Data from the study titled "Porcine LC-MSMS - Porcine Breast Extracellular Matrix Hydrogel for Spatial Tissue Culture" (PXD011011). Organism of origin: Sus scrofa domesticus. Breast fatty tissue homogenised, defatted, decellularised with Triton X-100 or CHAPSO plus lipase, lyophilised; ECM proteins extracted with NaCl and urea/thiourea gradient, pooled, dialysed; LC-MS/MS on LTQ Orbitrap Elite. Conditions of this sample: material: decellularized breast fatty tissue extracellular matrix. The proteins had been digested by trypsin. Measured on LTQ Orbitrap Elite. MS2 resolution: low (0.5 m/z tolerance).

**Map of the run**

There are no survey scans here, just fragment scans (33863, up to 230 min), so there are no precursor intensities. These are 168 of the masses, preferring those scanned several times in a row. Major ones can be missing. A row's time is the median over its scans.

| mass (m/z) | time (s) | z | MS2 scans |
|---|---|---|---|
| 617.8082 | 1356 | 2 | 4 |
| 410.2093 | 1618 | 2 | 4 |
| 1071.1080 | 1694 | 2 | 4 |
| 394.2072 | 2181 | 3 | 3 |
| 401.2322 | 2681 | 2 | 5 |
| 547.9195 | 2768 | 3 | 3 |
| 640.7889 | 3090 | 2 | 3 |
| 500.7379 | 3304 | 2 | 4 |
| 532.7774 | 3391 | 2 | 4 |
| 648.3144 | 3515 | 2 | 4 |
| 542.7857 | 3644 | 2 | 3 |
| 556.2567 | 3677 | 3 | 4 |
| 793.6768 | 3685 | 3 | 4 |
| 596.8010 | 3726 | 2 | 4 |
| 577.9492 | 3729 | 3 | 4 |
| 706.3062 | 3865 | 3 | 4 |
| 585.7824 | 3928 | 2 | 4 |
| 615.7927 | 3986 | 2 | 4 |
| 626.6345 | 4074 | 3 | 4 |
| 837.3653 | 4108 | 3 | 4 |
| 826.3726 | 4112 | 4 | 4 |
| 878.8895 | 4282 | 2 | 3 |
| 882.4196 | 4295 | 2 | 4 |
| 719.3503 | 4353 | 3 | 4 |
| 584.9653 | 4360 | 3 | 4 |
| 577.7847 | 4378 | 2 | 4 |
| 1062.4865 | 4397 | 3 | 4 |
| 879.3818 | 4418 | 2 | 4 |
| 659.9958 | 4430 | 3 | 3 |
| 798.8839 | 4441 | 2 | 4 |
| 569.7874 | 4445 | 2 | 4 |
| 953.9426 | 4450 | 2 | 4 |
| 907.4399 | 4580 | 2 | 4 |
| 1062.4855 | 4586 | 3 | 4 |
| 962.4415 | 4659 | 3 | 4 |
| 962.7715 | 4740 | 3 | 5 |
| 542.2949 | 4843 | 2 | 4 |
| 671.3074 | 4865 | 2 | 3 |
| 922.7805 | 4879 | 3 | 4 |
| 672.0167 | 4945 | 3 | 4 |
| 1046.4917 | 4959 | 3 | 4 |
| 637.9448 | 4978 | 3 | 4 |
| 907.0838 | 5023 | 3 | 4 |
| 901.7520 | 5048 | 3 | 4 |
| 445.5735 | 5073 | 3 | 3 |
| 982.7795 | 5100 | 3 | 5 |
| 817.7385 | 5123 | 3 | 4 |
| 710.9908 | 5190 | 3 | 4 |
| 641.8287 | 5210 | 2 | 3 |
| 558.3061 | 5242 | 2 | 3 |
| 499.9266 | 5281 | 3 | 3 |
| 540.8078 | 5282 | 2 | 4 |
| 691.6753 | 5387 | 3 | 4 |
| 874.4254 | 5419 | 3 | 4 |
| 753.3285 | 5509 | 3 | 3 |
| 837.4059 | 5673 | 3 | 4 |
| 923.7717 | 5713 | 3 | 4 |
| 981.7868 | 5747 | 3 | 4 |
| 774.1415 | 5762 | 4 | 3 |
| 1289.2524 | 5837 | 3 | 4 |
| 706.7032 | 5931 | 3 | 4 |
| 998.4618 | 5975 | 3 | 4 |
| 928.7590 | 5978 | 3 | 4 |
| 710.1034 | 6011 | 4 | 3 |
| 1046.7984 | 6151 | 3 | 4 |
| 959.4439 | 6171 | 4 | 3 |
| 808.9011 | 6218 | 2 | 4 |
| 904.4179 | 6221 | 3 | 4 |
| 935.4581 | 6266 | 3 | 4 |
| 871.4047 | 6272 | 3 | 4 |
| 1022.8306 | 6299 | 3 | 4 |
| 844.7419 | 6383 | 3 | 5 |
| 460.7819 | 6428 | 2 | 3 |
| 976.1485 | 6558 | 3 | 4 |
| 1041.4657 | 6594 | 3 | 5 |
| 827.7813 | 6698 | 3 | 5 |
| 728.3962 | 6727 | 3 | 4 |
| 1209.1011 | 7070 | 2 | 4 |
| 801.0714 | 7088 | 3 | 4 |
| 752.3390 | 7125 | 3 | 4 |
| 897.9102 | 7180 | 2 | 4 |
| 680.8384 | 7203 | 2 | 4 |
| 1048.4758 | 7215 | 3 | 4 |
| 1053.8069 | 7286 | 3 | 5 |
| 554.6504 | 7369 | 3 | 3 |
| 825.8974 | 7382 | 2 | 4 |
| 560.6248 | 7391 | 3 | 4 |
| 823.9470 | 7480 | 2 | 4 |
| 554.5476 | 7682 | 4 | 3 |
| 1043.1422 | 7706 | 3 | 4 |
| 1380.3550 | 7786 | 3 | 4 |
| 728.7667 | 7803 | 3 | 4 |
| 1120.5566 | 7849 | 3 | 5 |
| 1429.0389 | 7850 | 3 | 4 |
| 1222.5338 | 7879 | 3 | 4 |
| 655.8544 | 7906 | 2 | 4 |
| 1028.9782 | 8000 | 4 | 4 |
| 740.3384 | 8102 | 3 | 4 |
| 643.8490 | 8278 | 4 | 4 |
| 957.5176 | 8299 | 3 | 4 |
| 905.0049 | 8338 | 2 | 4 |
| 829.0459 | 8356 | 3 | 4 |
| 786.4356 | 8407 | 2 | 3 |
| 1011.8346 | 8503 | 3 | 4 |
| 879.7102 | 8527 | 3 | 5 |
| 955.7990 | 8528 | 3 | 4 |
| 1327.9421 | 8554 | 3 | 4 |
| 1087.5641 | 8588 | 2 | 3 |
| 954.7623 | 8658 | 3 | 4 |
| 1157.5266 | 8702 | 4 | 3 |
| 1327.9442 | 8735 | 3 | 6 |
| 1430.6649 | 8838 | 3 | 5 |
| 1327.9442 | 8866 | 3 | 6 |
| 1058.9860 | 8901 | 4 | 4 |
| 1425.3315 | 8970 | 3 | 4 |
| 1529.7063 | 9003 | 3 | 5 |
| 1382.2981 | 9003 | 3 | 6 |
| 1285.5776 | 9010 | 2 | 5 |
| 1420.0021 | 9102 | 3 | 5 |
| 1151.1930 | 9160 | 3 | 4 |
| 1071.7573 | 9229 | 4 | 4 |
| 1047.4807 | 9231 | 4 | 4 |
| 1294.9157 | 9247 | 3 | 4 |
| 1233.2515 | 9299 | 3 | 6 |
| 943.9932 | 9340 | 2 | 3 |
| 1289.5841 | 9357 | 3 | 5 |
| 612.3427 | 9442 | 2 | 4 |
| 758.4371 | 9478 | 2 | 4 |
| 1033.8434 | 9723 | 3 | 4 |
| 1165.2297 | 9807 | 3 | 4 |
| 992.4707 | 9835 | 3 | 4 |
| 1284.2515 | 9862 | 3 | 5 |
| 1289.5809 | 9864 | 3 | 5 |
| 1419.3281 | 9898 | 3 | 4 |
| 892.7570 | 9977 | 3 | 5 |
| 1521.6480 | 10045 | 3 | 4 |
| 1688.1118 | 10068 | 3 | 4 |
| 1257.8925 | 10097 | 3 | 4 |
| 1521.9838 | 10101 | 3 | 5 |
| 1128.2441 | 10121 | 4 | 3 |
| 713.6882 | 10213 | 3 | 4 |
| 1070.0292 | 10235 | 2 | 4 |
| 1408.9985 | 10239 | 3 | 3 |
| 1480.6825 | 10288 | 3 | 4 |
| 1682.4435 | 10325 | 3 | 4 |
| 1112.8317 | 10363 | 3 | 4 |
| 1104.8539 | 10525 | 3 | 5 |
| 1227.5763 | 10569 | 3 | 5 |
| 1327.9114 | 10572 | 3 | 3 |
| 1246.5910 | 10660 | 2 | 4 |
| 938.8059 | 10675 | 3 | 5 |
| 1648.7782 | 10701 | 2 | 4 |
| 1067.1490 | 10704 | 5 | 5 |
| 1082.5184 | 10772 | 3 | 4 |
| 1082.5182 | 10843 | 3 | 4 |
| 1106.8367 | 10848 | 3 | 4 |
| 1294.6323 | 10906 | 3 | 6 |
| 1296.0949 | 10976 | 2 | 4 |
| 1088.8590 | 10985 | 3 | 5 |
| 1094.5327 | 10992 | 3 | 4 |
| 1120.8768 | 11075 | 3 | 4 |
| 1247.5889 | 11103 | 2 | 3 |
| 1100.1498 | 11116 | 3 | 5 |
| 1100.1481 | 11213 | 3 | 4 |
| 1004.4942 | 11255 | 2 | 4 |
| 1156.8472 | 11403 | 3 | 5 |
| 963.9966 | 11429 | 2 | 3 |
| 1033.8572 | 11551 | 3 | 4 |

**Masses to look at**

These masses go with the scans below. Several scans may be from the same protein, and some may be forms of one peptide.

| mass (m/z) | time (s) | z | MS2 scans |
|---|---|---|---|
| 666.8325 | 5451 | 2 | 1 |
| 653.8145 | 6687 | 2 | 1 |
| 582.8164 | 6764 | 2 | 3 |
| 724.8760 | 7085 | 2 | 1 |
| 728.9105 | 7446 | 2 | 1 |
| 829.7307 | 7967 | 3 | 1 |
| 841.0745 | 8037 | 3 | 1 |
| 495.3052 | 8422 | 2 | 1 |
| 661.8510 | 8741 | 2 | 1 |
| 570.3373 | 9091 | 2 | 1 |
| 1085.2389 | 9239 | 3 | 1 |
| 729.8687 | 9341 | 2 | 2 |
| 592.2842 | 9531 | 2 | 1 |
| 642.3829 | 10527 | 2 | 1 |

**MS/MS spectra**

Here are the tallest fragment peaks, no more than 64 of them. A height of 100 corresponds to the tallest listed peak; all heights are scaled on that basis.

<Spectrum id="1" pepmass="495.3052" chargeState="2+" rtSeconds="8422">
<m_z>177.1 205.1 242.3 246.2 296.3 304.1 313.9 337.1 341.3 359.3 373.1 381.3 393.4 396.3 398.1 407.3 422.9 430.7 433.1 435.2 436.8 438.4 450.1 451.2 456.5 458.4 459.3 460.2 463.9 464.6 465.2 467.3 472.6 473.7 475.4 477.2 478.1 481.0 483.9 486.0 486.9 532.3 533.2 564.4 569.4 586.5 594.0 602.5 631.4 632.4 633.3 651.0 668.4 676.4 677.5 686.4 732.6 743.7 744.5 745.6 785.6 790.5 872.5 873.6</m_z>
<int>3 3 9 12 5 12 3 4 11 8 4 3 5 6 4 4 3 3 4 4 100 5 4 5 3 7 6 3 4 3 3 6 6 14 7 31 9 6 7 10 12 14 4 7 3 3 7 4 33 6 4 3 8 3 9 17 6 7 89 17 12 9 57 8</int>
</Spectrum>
Best hit: GFVDLVIKV
Confidence: 0.99
Interpreted peaks:
  246.2 y(2) +KV
  359.3 y(3) +I
  458.4 y(4) +V
  686.4 y(6) +DL
  785.6 y(7) +V
  205.1 b(2) +GF
  304.1 b(3) +V
  532.3 b(5) +DL
  631.4 b(6) +V
  744.5 b(7) +I
  872.5 b(8) +K
  436.8 b(8) 2+
  341.3 y(3)-H2O
  668.4 y(6)-H2O
  177.1 a(2)
  533.2 b(5) isotope
  632.4 b(6) isotope
  745.6 b(7) isotope
  873.6 b(8) isotope

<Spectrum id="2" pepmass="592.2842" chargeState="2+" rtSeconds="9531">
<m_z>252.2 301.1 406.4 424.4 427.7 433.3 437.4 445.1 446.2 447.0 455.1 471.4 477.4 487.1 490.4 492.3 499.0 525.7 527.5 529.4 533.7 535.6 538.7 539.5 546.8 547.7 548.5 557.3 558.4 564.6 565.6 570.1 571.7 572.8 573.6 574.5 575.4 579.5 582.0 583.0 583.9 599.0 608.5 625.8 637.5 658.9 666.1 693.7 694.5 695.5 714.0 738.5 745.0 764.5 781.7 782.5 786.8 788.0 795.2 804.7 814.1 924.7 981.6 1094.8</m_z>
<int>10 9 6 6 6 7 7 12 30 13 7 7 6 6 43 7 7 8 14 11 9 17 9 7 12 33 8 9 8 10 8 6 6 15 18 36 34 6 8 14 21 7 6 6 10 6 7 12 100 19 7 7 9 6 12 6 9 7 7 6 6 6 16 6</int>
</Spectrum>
Best hit: DFAGVFTDAGLA
Confidence: 0.98
Interpreted peaks:
  446.2 y(5)
  547.7 y(6) +T
  694.5 y(7) +F
  490.4 b(5)
  637.5 b(6) +F
  738.5 b(7) +T
  924.7 b(9) +DA
  981.6 b(10) +G
  1094.8 b(11) +L
  529.4 y(6)-H2O
  548.5 y(6) isotope
  695.5 y(7) isotope

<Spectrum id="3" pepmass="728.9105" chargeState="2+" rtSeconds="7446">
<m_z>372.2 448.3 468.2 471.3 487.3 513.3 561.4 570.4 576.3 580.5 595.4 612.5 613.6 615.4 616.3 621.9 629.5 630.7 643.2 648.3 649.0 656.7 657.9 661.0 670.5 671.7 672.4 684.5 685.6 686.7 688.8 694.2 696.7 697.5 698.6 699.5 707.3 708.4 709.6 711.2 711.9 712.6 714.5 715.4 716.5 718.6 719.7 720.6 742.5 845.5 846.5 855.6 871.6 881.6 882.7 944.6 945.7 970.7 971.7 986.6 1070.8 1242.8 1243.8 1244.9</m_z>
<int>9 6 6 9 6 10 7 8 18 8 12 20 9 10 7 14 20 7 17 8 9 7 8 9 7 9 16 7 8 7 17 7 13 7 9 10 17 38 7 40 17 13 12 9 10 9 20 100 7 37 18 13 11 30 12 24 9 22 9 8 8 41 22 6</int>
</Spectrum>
Best hit: IDGNLVIRPYTPV
Confidence: 0.99
Interpreted peaks:
  576.3 y(5)
  845.5 y(7) +IR
  944.6 y(8) +V
  672.4 y(12) 2+
  513.3 b(5)
  612.5 b(6) +V
  881.6 b(8) +IR
  1242.8 b(11) +PYT
  621.9 b(11) 2+
  670.5 b(12) 2+ +P
  595.4 b(6)-NH3
  708.4 b(7)-NH3
  372.2 a(4)
  613.6 b(6) isotope
  709.6 b(7)-NH3 isotope
  846.5 y(7) isotope
  882.7 b(8) isotope
  945.7 y(8) isotope
  1243.8 b(11) isotope

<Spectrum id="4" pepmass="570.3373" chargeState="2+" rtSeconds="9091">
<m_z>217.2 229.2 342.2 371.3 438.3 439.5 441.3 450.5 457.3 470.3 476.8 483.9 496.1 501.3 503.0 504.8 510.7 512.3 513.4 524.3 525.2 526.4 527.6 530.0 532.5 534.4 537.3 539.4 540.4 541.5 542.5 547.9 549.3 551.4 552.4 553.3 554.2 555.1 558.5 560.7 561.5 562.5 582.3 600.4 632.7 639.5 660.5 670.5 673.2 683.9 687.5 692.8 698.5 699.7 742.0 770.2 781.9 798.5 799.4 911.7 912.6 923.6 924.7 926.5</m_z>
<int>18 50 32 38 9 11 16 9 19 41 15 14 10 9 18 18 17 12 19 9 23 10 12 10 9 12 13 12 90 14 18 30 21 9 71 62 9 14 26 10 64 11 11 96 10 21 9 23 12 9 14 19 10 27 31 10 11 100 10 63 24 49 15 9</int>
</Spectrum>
Best hit: ESGQVVVVLPL
Confidence: 0.98
Interpreted peaks:
  229.2 y(2) +PL
  342.2 y(3) +L
  441.3 y(4) +V
  540.4 y(5) +V
  639.5 y(6) +V
  923.6 y(9) +GQV
  217.2 b(2) +ES
  501.3 b(5) +GQV
  600.4 b(6) +V
  798.5 b(8) +VV
  911.7 b(9) +L
  582.3 b(6)-H2O
  561.5 parent-H2O 2+
  541.5 y(5) isotope
  799.4 b(8) isotope
  912.6 b(9) isotope
  924.7 y(9) isotope

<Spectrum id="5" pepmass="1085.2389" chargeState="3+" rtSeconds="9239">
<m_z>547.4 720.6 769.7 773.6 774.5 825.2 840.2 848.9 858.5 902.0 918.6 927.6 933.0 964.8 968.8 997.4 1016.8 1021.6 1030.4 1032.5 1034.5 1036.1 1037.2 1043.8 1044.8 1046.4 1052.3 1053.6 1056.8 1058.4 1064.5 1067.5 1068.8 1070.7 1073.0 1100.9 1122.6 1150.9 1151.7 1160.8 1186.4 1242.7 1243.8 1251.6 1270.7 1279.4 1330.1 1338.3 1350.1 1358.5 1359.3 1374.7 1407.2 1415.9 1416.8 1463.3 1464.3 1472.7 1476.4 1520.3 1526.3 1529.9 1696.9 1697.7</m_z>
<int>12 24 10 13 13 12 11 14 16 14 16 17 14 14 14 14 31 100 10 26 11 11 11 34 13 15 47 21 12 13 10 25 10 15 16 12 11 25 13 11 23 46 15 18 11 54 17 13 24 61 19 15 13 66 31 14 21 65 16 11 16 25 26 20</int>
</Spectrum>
Best hit: VPIIDGTGEATLSQGVLLN[+0.9840]GVHYSSVNDLVGK
Confidence: 0.85
Interpreted peaks:
  918.6 y(9)
  1374.7 y(13)
  858.5 y(16) 2+ +LLN[+0.9840]
  1043.8 y(20) 2+
  1100.9 y(21) 2+ +L
  1251.6 y(24) 2+ +EAT
  1279.4 y(25) 2+ +G
  1330.1 y(26) 2+ +T
  1358.5 y(27) 2+ +G
  1415.9 y(28) 2+ +D
  1472.7 y(29) 2+ +I
  1052.3 y(31) 3+ +PI
  1476.4 b(29) 2+
  1064.5 y(10)-NH3

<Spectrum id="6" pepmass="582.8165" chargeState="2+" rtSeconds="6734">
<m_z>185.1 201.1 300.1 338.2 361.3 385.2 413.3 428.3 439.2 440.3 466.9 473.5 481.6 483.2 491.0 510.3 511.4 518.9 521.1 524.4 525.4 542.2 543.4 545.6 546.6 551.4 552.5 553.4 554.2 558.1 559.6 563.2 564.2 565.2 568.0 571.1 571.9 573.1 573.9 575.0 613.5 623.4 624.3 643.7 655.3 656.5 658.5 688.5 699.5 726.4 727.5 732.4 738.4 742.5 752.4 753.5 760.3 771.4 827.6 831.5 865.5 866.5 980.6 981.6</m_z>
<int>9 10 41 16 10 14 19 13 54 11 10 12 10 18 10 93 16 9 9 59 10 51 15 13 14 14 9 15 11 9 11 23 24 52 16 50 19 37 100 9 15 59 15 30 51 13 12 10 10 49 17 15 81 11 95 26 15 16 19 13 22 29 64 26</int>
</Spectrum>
Best hit: ISVLQNAYEK
Confidence: 0.98
Interpreted peaks:
  439.2 y(3) +YEK
  510.3 y(4) +A
  624.3 y(5) +N
  752.4 y(6) +Q
  865.5 y(7) +L
  201.1 b(2) +IS
  300.1 b(3) +V
  413.3 b(4) +L
  655.3 b(6) +QN
  726.4 b(7) +A
  385.2 a(4)
  573.9 parent-H2O 2+
  440.3 y(3) isotope
  511.4 y(4) isotope
  656.5 b(6) isotope
  727.5 b(7) isotope
  753.5 y(6) isotope

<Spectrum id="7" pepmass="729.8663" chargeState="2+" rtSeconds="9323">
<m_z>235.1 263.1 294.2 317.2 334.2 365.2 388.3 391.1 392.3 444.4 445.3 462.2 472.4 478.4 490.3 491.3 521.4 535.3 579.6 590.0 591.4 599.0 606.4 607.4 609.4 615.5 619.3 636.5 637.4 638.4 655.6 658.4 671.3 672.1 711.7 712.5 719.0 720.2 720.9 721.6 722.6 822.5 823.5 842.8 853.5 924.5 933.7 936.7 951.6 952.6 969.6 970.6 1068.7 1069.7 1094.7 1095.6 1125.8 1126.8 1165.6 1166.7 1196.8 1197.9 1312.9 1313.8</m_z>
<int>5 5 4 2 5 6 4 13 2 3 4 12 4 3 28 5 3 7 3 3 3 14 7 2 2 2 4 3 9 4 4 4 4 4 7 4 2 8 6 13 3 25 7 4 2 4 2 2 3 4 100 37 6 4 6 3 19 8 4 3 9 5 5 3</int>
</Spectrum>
Against scan 2, this peptide measures about 275.16 Da heavier. Recurring here: scan 2's b(5), b(6), b(9) and b(11). Shifted by that mass: that scan's y(6) to 822.5 (y(8) here), y(7) to 969.6 (y(9) here).
Best hit: DFAGVFTDAGLAFK
Confidence: 0.99
Interpreted peaks:
  294.2 y(2) +FK
  365.2 y(3) +A
  478.4 y(4) +L
  535.3 y(5) +G
  606.4 y(6) +A
  822.5 y(8) +TD
  969.6 y(9) +F
  1068.7 y(10) +V
  1125.8 y(11) +G
  1196.8 y(12) +A
  599.0 y(12) 2+
  263.1 b(2) +DF
  334.2 b(3) +A
  391.1 b(4) +G
  490.3 b(5) +V
  637.4 b(6) +F
  853.5 b(8) +TD
  924.5 b(9) +A
  1094.7 b(11) +GL
  1165.6 b(12) +A
  1312.9 b(13) +F
  951.6 y(9)-H2O
  952.6 y(9)-NH3
  472.4 b(5)-H2O
  619.3 b(6)-H2O
  235.1 a(2)
  462.2 a(5)
  609.4 a(6)
  392.3 b(4) isotope
  491.3 b(5) isotope
  607.4 y(6) isotope
  638.4 b(6) isotope
  823.5 y(8) isotope
  970.6 y(9) isotope
  1069.7 y(10) isotope
  1095.6 b(11) isotope
  1126.8 y(11) isotope
  1166.7 b(12) isotope
  1197.9 y(12) isotope
  1313.8 b(13) isotope

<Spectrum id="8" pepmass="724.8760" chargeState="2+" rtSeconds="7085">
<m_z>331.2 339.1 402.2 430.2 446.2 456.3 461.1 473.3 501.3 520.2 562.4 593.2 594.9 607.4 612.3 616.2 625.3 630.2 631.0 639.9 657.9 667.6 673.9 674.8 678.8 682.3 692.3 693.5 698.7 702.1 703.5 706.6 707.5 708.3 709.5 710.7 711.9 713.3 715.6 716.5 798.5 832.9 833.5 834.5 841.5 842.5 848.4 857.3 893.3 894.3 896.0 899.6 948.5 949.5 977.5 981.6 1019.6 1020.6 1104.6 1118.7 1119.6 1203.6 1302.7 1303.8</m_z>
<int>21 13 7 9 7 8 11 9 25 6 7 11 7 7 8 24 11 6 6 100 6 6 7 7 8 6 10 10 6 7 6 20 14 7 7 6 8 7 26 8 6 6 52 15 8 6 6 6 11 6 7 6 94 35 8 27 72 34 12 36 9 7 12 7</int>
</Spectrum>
Best hit: GIC[+57.0215]VADPYEVVVK
Confidence: 0.99
Interpreted peaks:
  833.5 y(7)
  948.5 y(8) +D
  1019.6 y(9) +A
  1118.7 y(10) +V
  639.9 y(11) 2+ +C[+57.0215]
  331.2 b(3) +GIC[+57.0215]
  430.2 b(4) +V
  501.3 b(5) +A
  616.2 b(6) +D
  713.3 b(7) +P
  1104.6 b(10) +YEV
  1203.6 b(11) +V
  1302.7 b(12) +V
  402.2 a(4)
  473.3 a(5)
  848.4 a(8)
  977.5 a(9)
  834.5 y(7) isotope
  949.5 y(8) isotope
  1020.6 y(9) isotope
  1119.6 y(10) isotope
  1303.8 b(12) isotope

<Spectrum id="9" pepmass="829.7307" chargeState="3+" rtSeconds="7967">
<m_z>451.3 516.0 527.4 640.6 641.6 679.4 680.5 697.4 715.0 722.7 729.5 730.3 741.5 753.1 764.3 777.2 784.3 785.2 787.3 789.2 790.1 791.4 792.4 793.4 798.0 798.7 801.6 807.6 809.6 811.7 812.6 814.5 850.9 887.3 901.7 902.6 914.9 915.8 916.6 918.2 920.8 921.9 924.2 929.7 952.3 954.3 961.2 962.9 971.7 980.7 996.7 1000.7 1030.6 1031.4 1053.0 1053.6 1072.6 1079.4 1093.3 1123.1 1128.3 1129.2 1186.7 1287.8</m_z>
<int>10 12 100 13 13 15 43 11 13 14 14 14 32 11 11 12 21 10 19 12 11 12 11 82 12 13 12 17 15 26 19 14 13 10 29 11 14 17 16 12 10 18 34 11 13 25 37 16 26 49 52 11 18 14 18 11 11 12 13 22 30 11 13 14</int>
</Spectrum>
Best hit: LETC[+57.0215]FLRYEDEEC[+57.0215]TLPVVGR with an M+1 precursor
Confidence: 0.99
Interpreted peaks:
  527.4 y(5)
  640.6 y(6) +L
  741.5 y(7) +T
  901.7 y(8) +C[+57.0215]
  1030.6 y(9) +E
  516.0 y(9) 2+
  764.3 b(6)
  793.4 b(12) 2+
  924.2 b(14) 2+ +C[+57.0215]T
  980.7 b(15) 2+ +L
  1128.3 b(18) 2+ +PVV
  902.6 y(8) isotope

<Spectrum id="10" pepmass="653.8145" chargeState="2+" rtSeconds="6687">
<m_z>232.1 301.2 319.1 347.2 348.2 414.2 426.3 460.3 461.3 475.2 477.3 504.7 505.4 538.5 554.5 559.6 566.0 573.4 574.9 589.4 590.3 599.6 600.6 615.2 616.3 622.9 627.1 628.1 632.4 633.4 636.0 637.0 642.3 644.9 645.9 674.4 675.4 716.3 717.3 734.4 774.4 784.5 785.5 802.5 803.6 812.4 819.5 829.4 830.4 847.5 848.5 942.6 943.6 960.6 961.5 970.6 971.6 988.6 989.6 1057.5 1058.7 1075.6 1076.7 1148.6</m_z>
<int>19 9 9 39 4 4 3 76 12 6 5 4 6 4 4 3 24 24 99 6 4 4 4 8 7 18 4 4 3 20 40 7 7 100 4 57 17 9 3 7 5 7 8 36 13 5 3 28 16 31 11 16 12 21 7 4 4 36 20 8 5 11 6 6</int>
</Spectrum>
Best hit: GTC[+57.0215]WQTIIDGR
Confidence: 0.99
Interpreted peaks:
  232.1 y(2) +GR
  347.2 y(3) +D
  460.3 y(4) +I
  573.4 y(5) +I
  674.4 y(6) +T
  802.5 y(7) +Q
  988.6 y(8) +W
  1148.6 y(9) +C[+57.0215]
  574.9 y(9) 2+
  319.1 b(3) +GTC[+57.0215]
  505.4 b(4) +W
  633.4 b(5) +Q
  734.4 b(6) +T
  847.5 b(7) +I
  960.6 b(8) +I
  1075.6 b(9) +D
  784.5 y(7)-H2O
  785.5 y(7)-NH3
  970.6 y(8)-H2O
  971.6 y(8)-NH3
  566.0 y(9)-H2O 2+
  301.2 b(3)-H2O
  716.3 b(6)-H2O
  829.4 b(7)-H2O
  942.6 b(8)-H2O
  1057.5 b(9)-H2O
  477.3 a(4)
  819.5 a(7)
  644.9 parent-H2O 2+
  461.3 y(4) isotope
  675.4 y(6) isotope
  803.6 y(7) isotope
  848.5 b(7) isotope
  943.6 b(8)-H2O isotope
  961.5 b(8) isotope
  989.6 y(8) isotope
  1058.7 b(9)-H2O isotope
  1076.7 b(9) isotope

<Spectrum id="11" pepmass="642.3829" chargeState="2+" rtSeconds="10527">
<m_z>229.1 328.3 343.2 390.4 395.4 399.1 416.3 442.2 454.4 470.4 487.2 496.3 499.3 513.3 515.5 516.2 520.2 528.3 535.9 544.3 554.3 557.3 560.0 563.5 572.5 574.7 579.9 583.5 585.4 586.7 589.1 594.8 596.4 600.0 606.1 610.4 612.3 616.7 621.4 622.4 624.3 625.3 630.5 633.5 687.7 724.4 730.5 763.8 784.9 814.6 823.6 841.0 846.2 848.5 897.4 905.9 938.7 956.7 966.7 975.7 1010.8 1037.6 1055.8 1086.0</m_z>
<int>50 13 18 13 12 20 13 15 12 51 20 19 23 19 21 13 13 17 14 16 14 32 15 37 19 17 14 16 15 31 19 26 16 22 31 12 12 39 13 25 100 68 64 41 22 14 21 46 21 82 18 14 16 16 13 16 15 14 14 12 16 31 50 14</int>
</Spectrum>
Best hit: SSVPVPYIIVPL
Confidence: 0.60
Interpreted peaks:
  229.1 y(2) +PL
  328.3 y(3) +V
  814.6 y(7)
  1010.8 y(9) +PV
  470.4 b(5)
  730.5 b(7) +PY
  956.7 b(9) +II
  1055.8 b(10) +V
  938.7 b(9)-H2O
  343.2 a(4)
  633.5 parent-H2O 2+

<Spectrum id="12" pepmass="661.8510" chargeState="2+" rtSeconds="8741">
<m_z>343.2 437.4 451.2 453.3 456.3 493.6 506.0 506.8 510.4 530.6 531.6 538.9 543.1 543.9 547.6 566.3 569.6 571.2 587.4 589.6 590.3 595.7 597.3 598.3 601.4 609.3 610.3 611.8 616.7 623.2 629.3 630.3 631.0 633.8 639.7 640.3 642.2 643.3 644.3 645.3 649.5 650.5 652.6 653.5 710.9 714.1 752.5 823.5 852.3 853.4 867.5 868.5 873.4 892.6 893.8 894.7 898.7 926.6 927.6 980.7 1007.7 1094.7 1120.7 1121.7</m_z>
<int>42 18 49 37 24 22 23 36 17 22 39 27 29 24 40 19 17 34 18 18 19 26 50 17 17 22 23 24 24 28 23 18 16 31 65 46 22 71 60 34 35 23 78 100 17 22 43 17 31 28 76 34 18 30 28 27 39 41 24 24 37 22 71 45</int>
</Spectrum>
Best hit: DLNLDVSIHLPS
Confidence: 0.99
Interpreted peaks:
  453.3 y(4)
  566.3 y(5) +I
  752.5 y(7) +VS
  867.5 y(8) +D
  980.7 y(9) +L
  1094.7 y(10) +N
  343.2 b(3) +DLN
  456.3 b(4) +L
  1007.7 b(9)
  1120.7 b(10) +L
  868.5 y(8) isotope
  1121.7 b(10) isotope

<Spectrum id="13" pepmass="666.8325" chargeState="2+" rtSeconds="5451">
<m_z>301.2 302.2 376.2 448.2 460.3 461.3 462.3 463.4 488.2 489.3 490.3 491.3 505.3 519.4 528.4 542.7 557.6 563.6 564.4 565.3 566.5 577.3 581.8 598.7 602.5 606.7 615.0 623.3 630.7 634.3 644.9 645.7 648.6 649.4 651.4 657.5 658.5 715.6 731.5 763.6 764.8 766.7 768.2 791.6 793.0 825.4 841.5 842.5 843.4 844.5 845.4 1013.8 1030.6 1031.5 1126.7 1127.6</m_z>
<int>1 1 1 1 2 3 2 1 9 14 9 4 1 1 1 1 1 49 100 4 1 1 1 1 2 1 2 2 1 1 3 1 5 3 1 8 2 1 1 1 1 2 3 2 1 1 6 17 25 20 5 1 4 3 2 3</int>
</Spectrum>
Best hit: unknown

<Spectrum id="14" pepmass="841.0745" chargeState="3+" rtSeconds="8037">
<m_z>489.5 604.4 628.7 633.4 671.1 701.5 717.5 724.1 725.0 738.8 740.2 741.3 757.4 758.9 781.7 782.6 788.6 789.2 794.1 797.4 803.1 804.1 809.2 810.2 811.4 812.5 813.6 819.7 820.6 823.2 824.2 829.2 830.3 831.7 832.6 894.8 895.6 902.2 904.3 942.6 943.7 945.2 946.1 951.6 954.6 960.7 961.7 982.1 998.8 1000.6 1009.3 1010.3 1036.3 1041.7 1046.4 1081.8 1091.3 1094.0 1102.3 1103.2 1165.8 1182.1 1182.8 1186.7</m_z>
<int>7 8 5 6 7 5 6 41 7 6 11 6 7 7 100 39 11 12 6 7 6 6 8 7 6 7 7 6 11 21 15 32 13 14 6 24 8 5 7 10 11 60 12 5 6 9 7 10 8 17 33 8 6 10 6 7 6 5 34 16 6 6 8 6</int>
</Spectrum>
Best hit: GTC[+57.0215]WQTIIDGRC[+57.0215]EININ[+0.9840]GATLK
Confidence: 0.95
Interpreted peaks:
  489.5 y(5)
  604.4 y(6) +N[+0.9840]
  831.7 y(8) +NI
  724.1 y(13) 2+
  781.7 y(14) 2+ +D
  894.8 y(16) 2+ +II
  945.2 y(17) 2+ +T
  1009.3 y(18) 2+ +Q
  1102.3 y(19) 2+ +W
  633.4 b(5)
  960.7 b(8) +TII
  942.6 b(8)-H2O
  943.7 b(8)-NH3
  832.6 y(8) isotope

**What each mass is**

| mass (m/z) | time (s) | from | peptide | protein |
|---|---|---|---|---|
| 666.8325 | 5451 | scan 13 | unassigned | - |
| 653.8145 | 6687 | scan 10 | GTC[+57.0215]WQTIIDGR | FBN1 |
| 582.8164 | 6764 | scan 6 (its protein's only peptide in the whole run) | ISVLQNAYEK | EEA1 (rests on one peptide) |
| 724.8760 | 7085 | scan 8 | GIC[+57.0215]VADPYEVVVK | C3 |
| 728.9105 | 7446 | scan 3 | IDGNLVIRPYTPV | CYB5R3 |
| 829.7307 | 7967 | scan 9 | LETC[+57.0215]FLRYEDEEC[+57.0215]TLPVVGR with an M+1 precursor | FBN1 |
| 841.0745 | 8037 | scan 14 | GTC[+57.0215]WQTIIDGRC[+57.0215]EININ[+0.9840]GATLK | FBN1 |
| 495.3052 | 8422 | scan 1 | GFVDLVIKV | CYB5R3 |
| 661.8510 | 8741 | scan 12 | DLNLDVSIHLPS | C3 |
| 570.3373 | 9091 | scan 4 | ESGQVVVVLPL | C3 |
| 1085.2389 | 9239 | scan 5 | VPIIDGTGEATLSQGVLLN[+0.9840]GVHYSSVNDLVGK | C3 |
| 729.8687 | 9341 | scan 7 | DFAGVFTDAGLAFK | C3 |
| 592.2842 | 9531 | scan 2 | DFAGVFTDAGLA | C3 |
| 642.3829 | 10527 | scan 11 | SSVPVPYIIVPL (uncertain) | C3, if the peptide is right |

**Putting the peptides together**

- Scans 1 and 3: 2 peptides of NADH-cytochrome b5 reductase 3 (CYB5R3, P83686). These scans cover residues 56-68 and 75-83 of its 272 residues.
- Scans 2, 4, 5, 7, 8 and 12: 6 peptides of Complement C3 (C3, P01025). These scans cover residues 290-321, 507-517, 632-645, 812-824 and 1289-1300 of its 1661 residues. Scan 11 may belong here too.
- Scans 9, 10 and 14: 3 peptides of Fibrillin-1 (FBN1, Q9TV36). These scans cover residues 851-872 and 955-974 of its 2871 residues.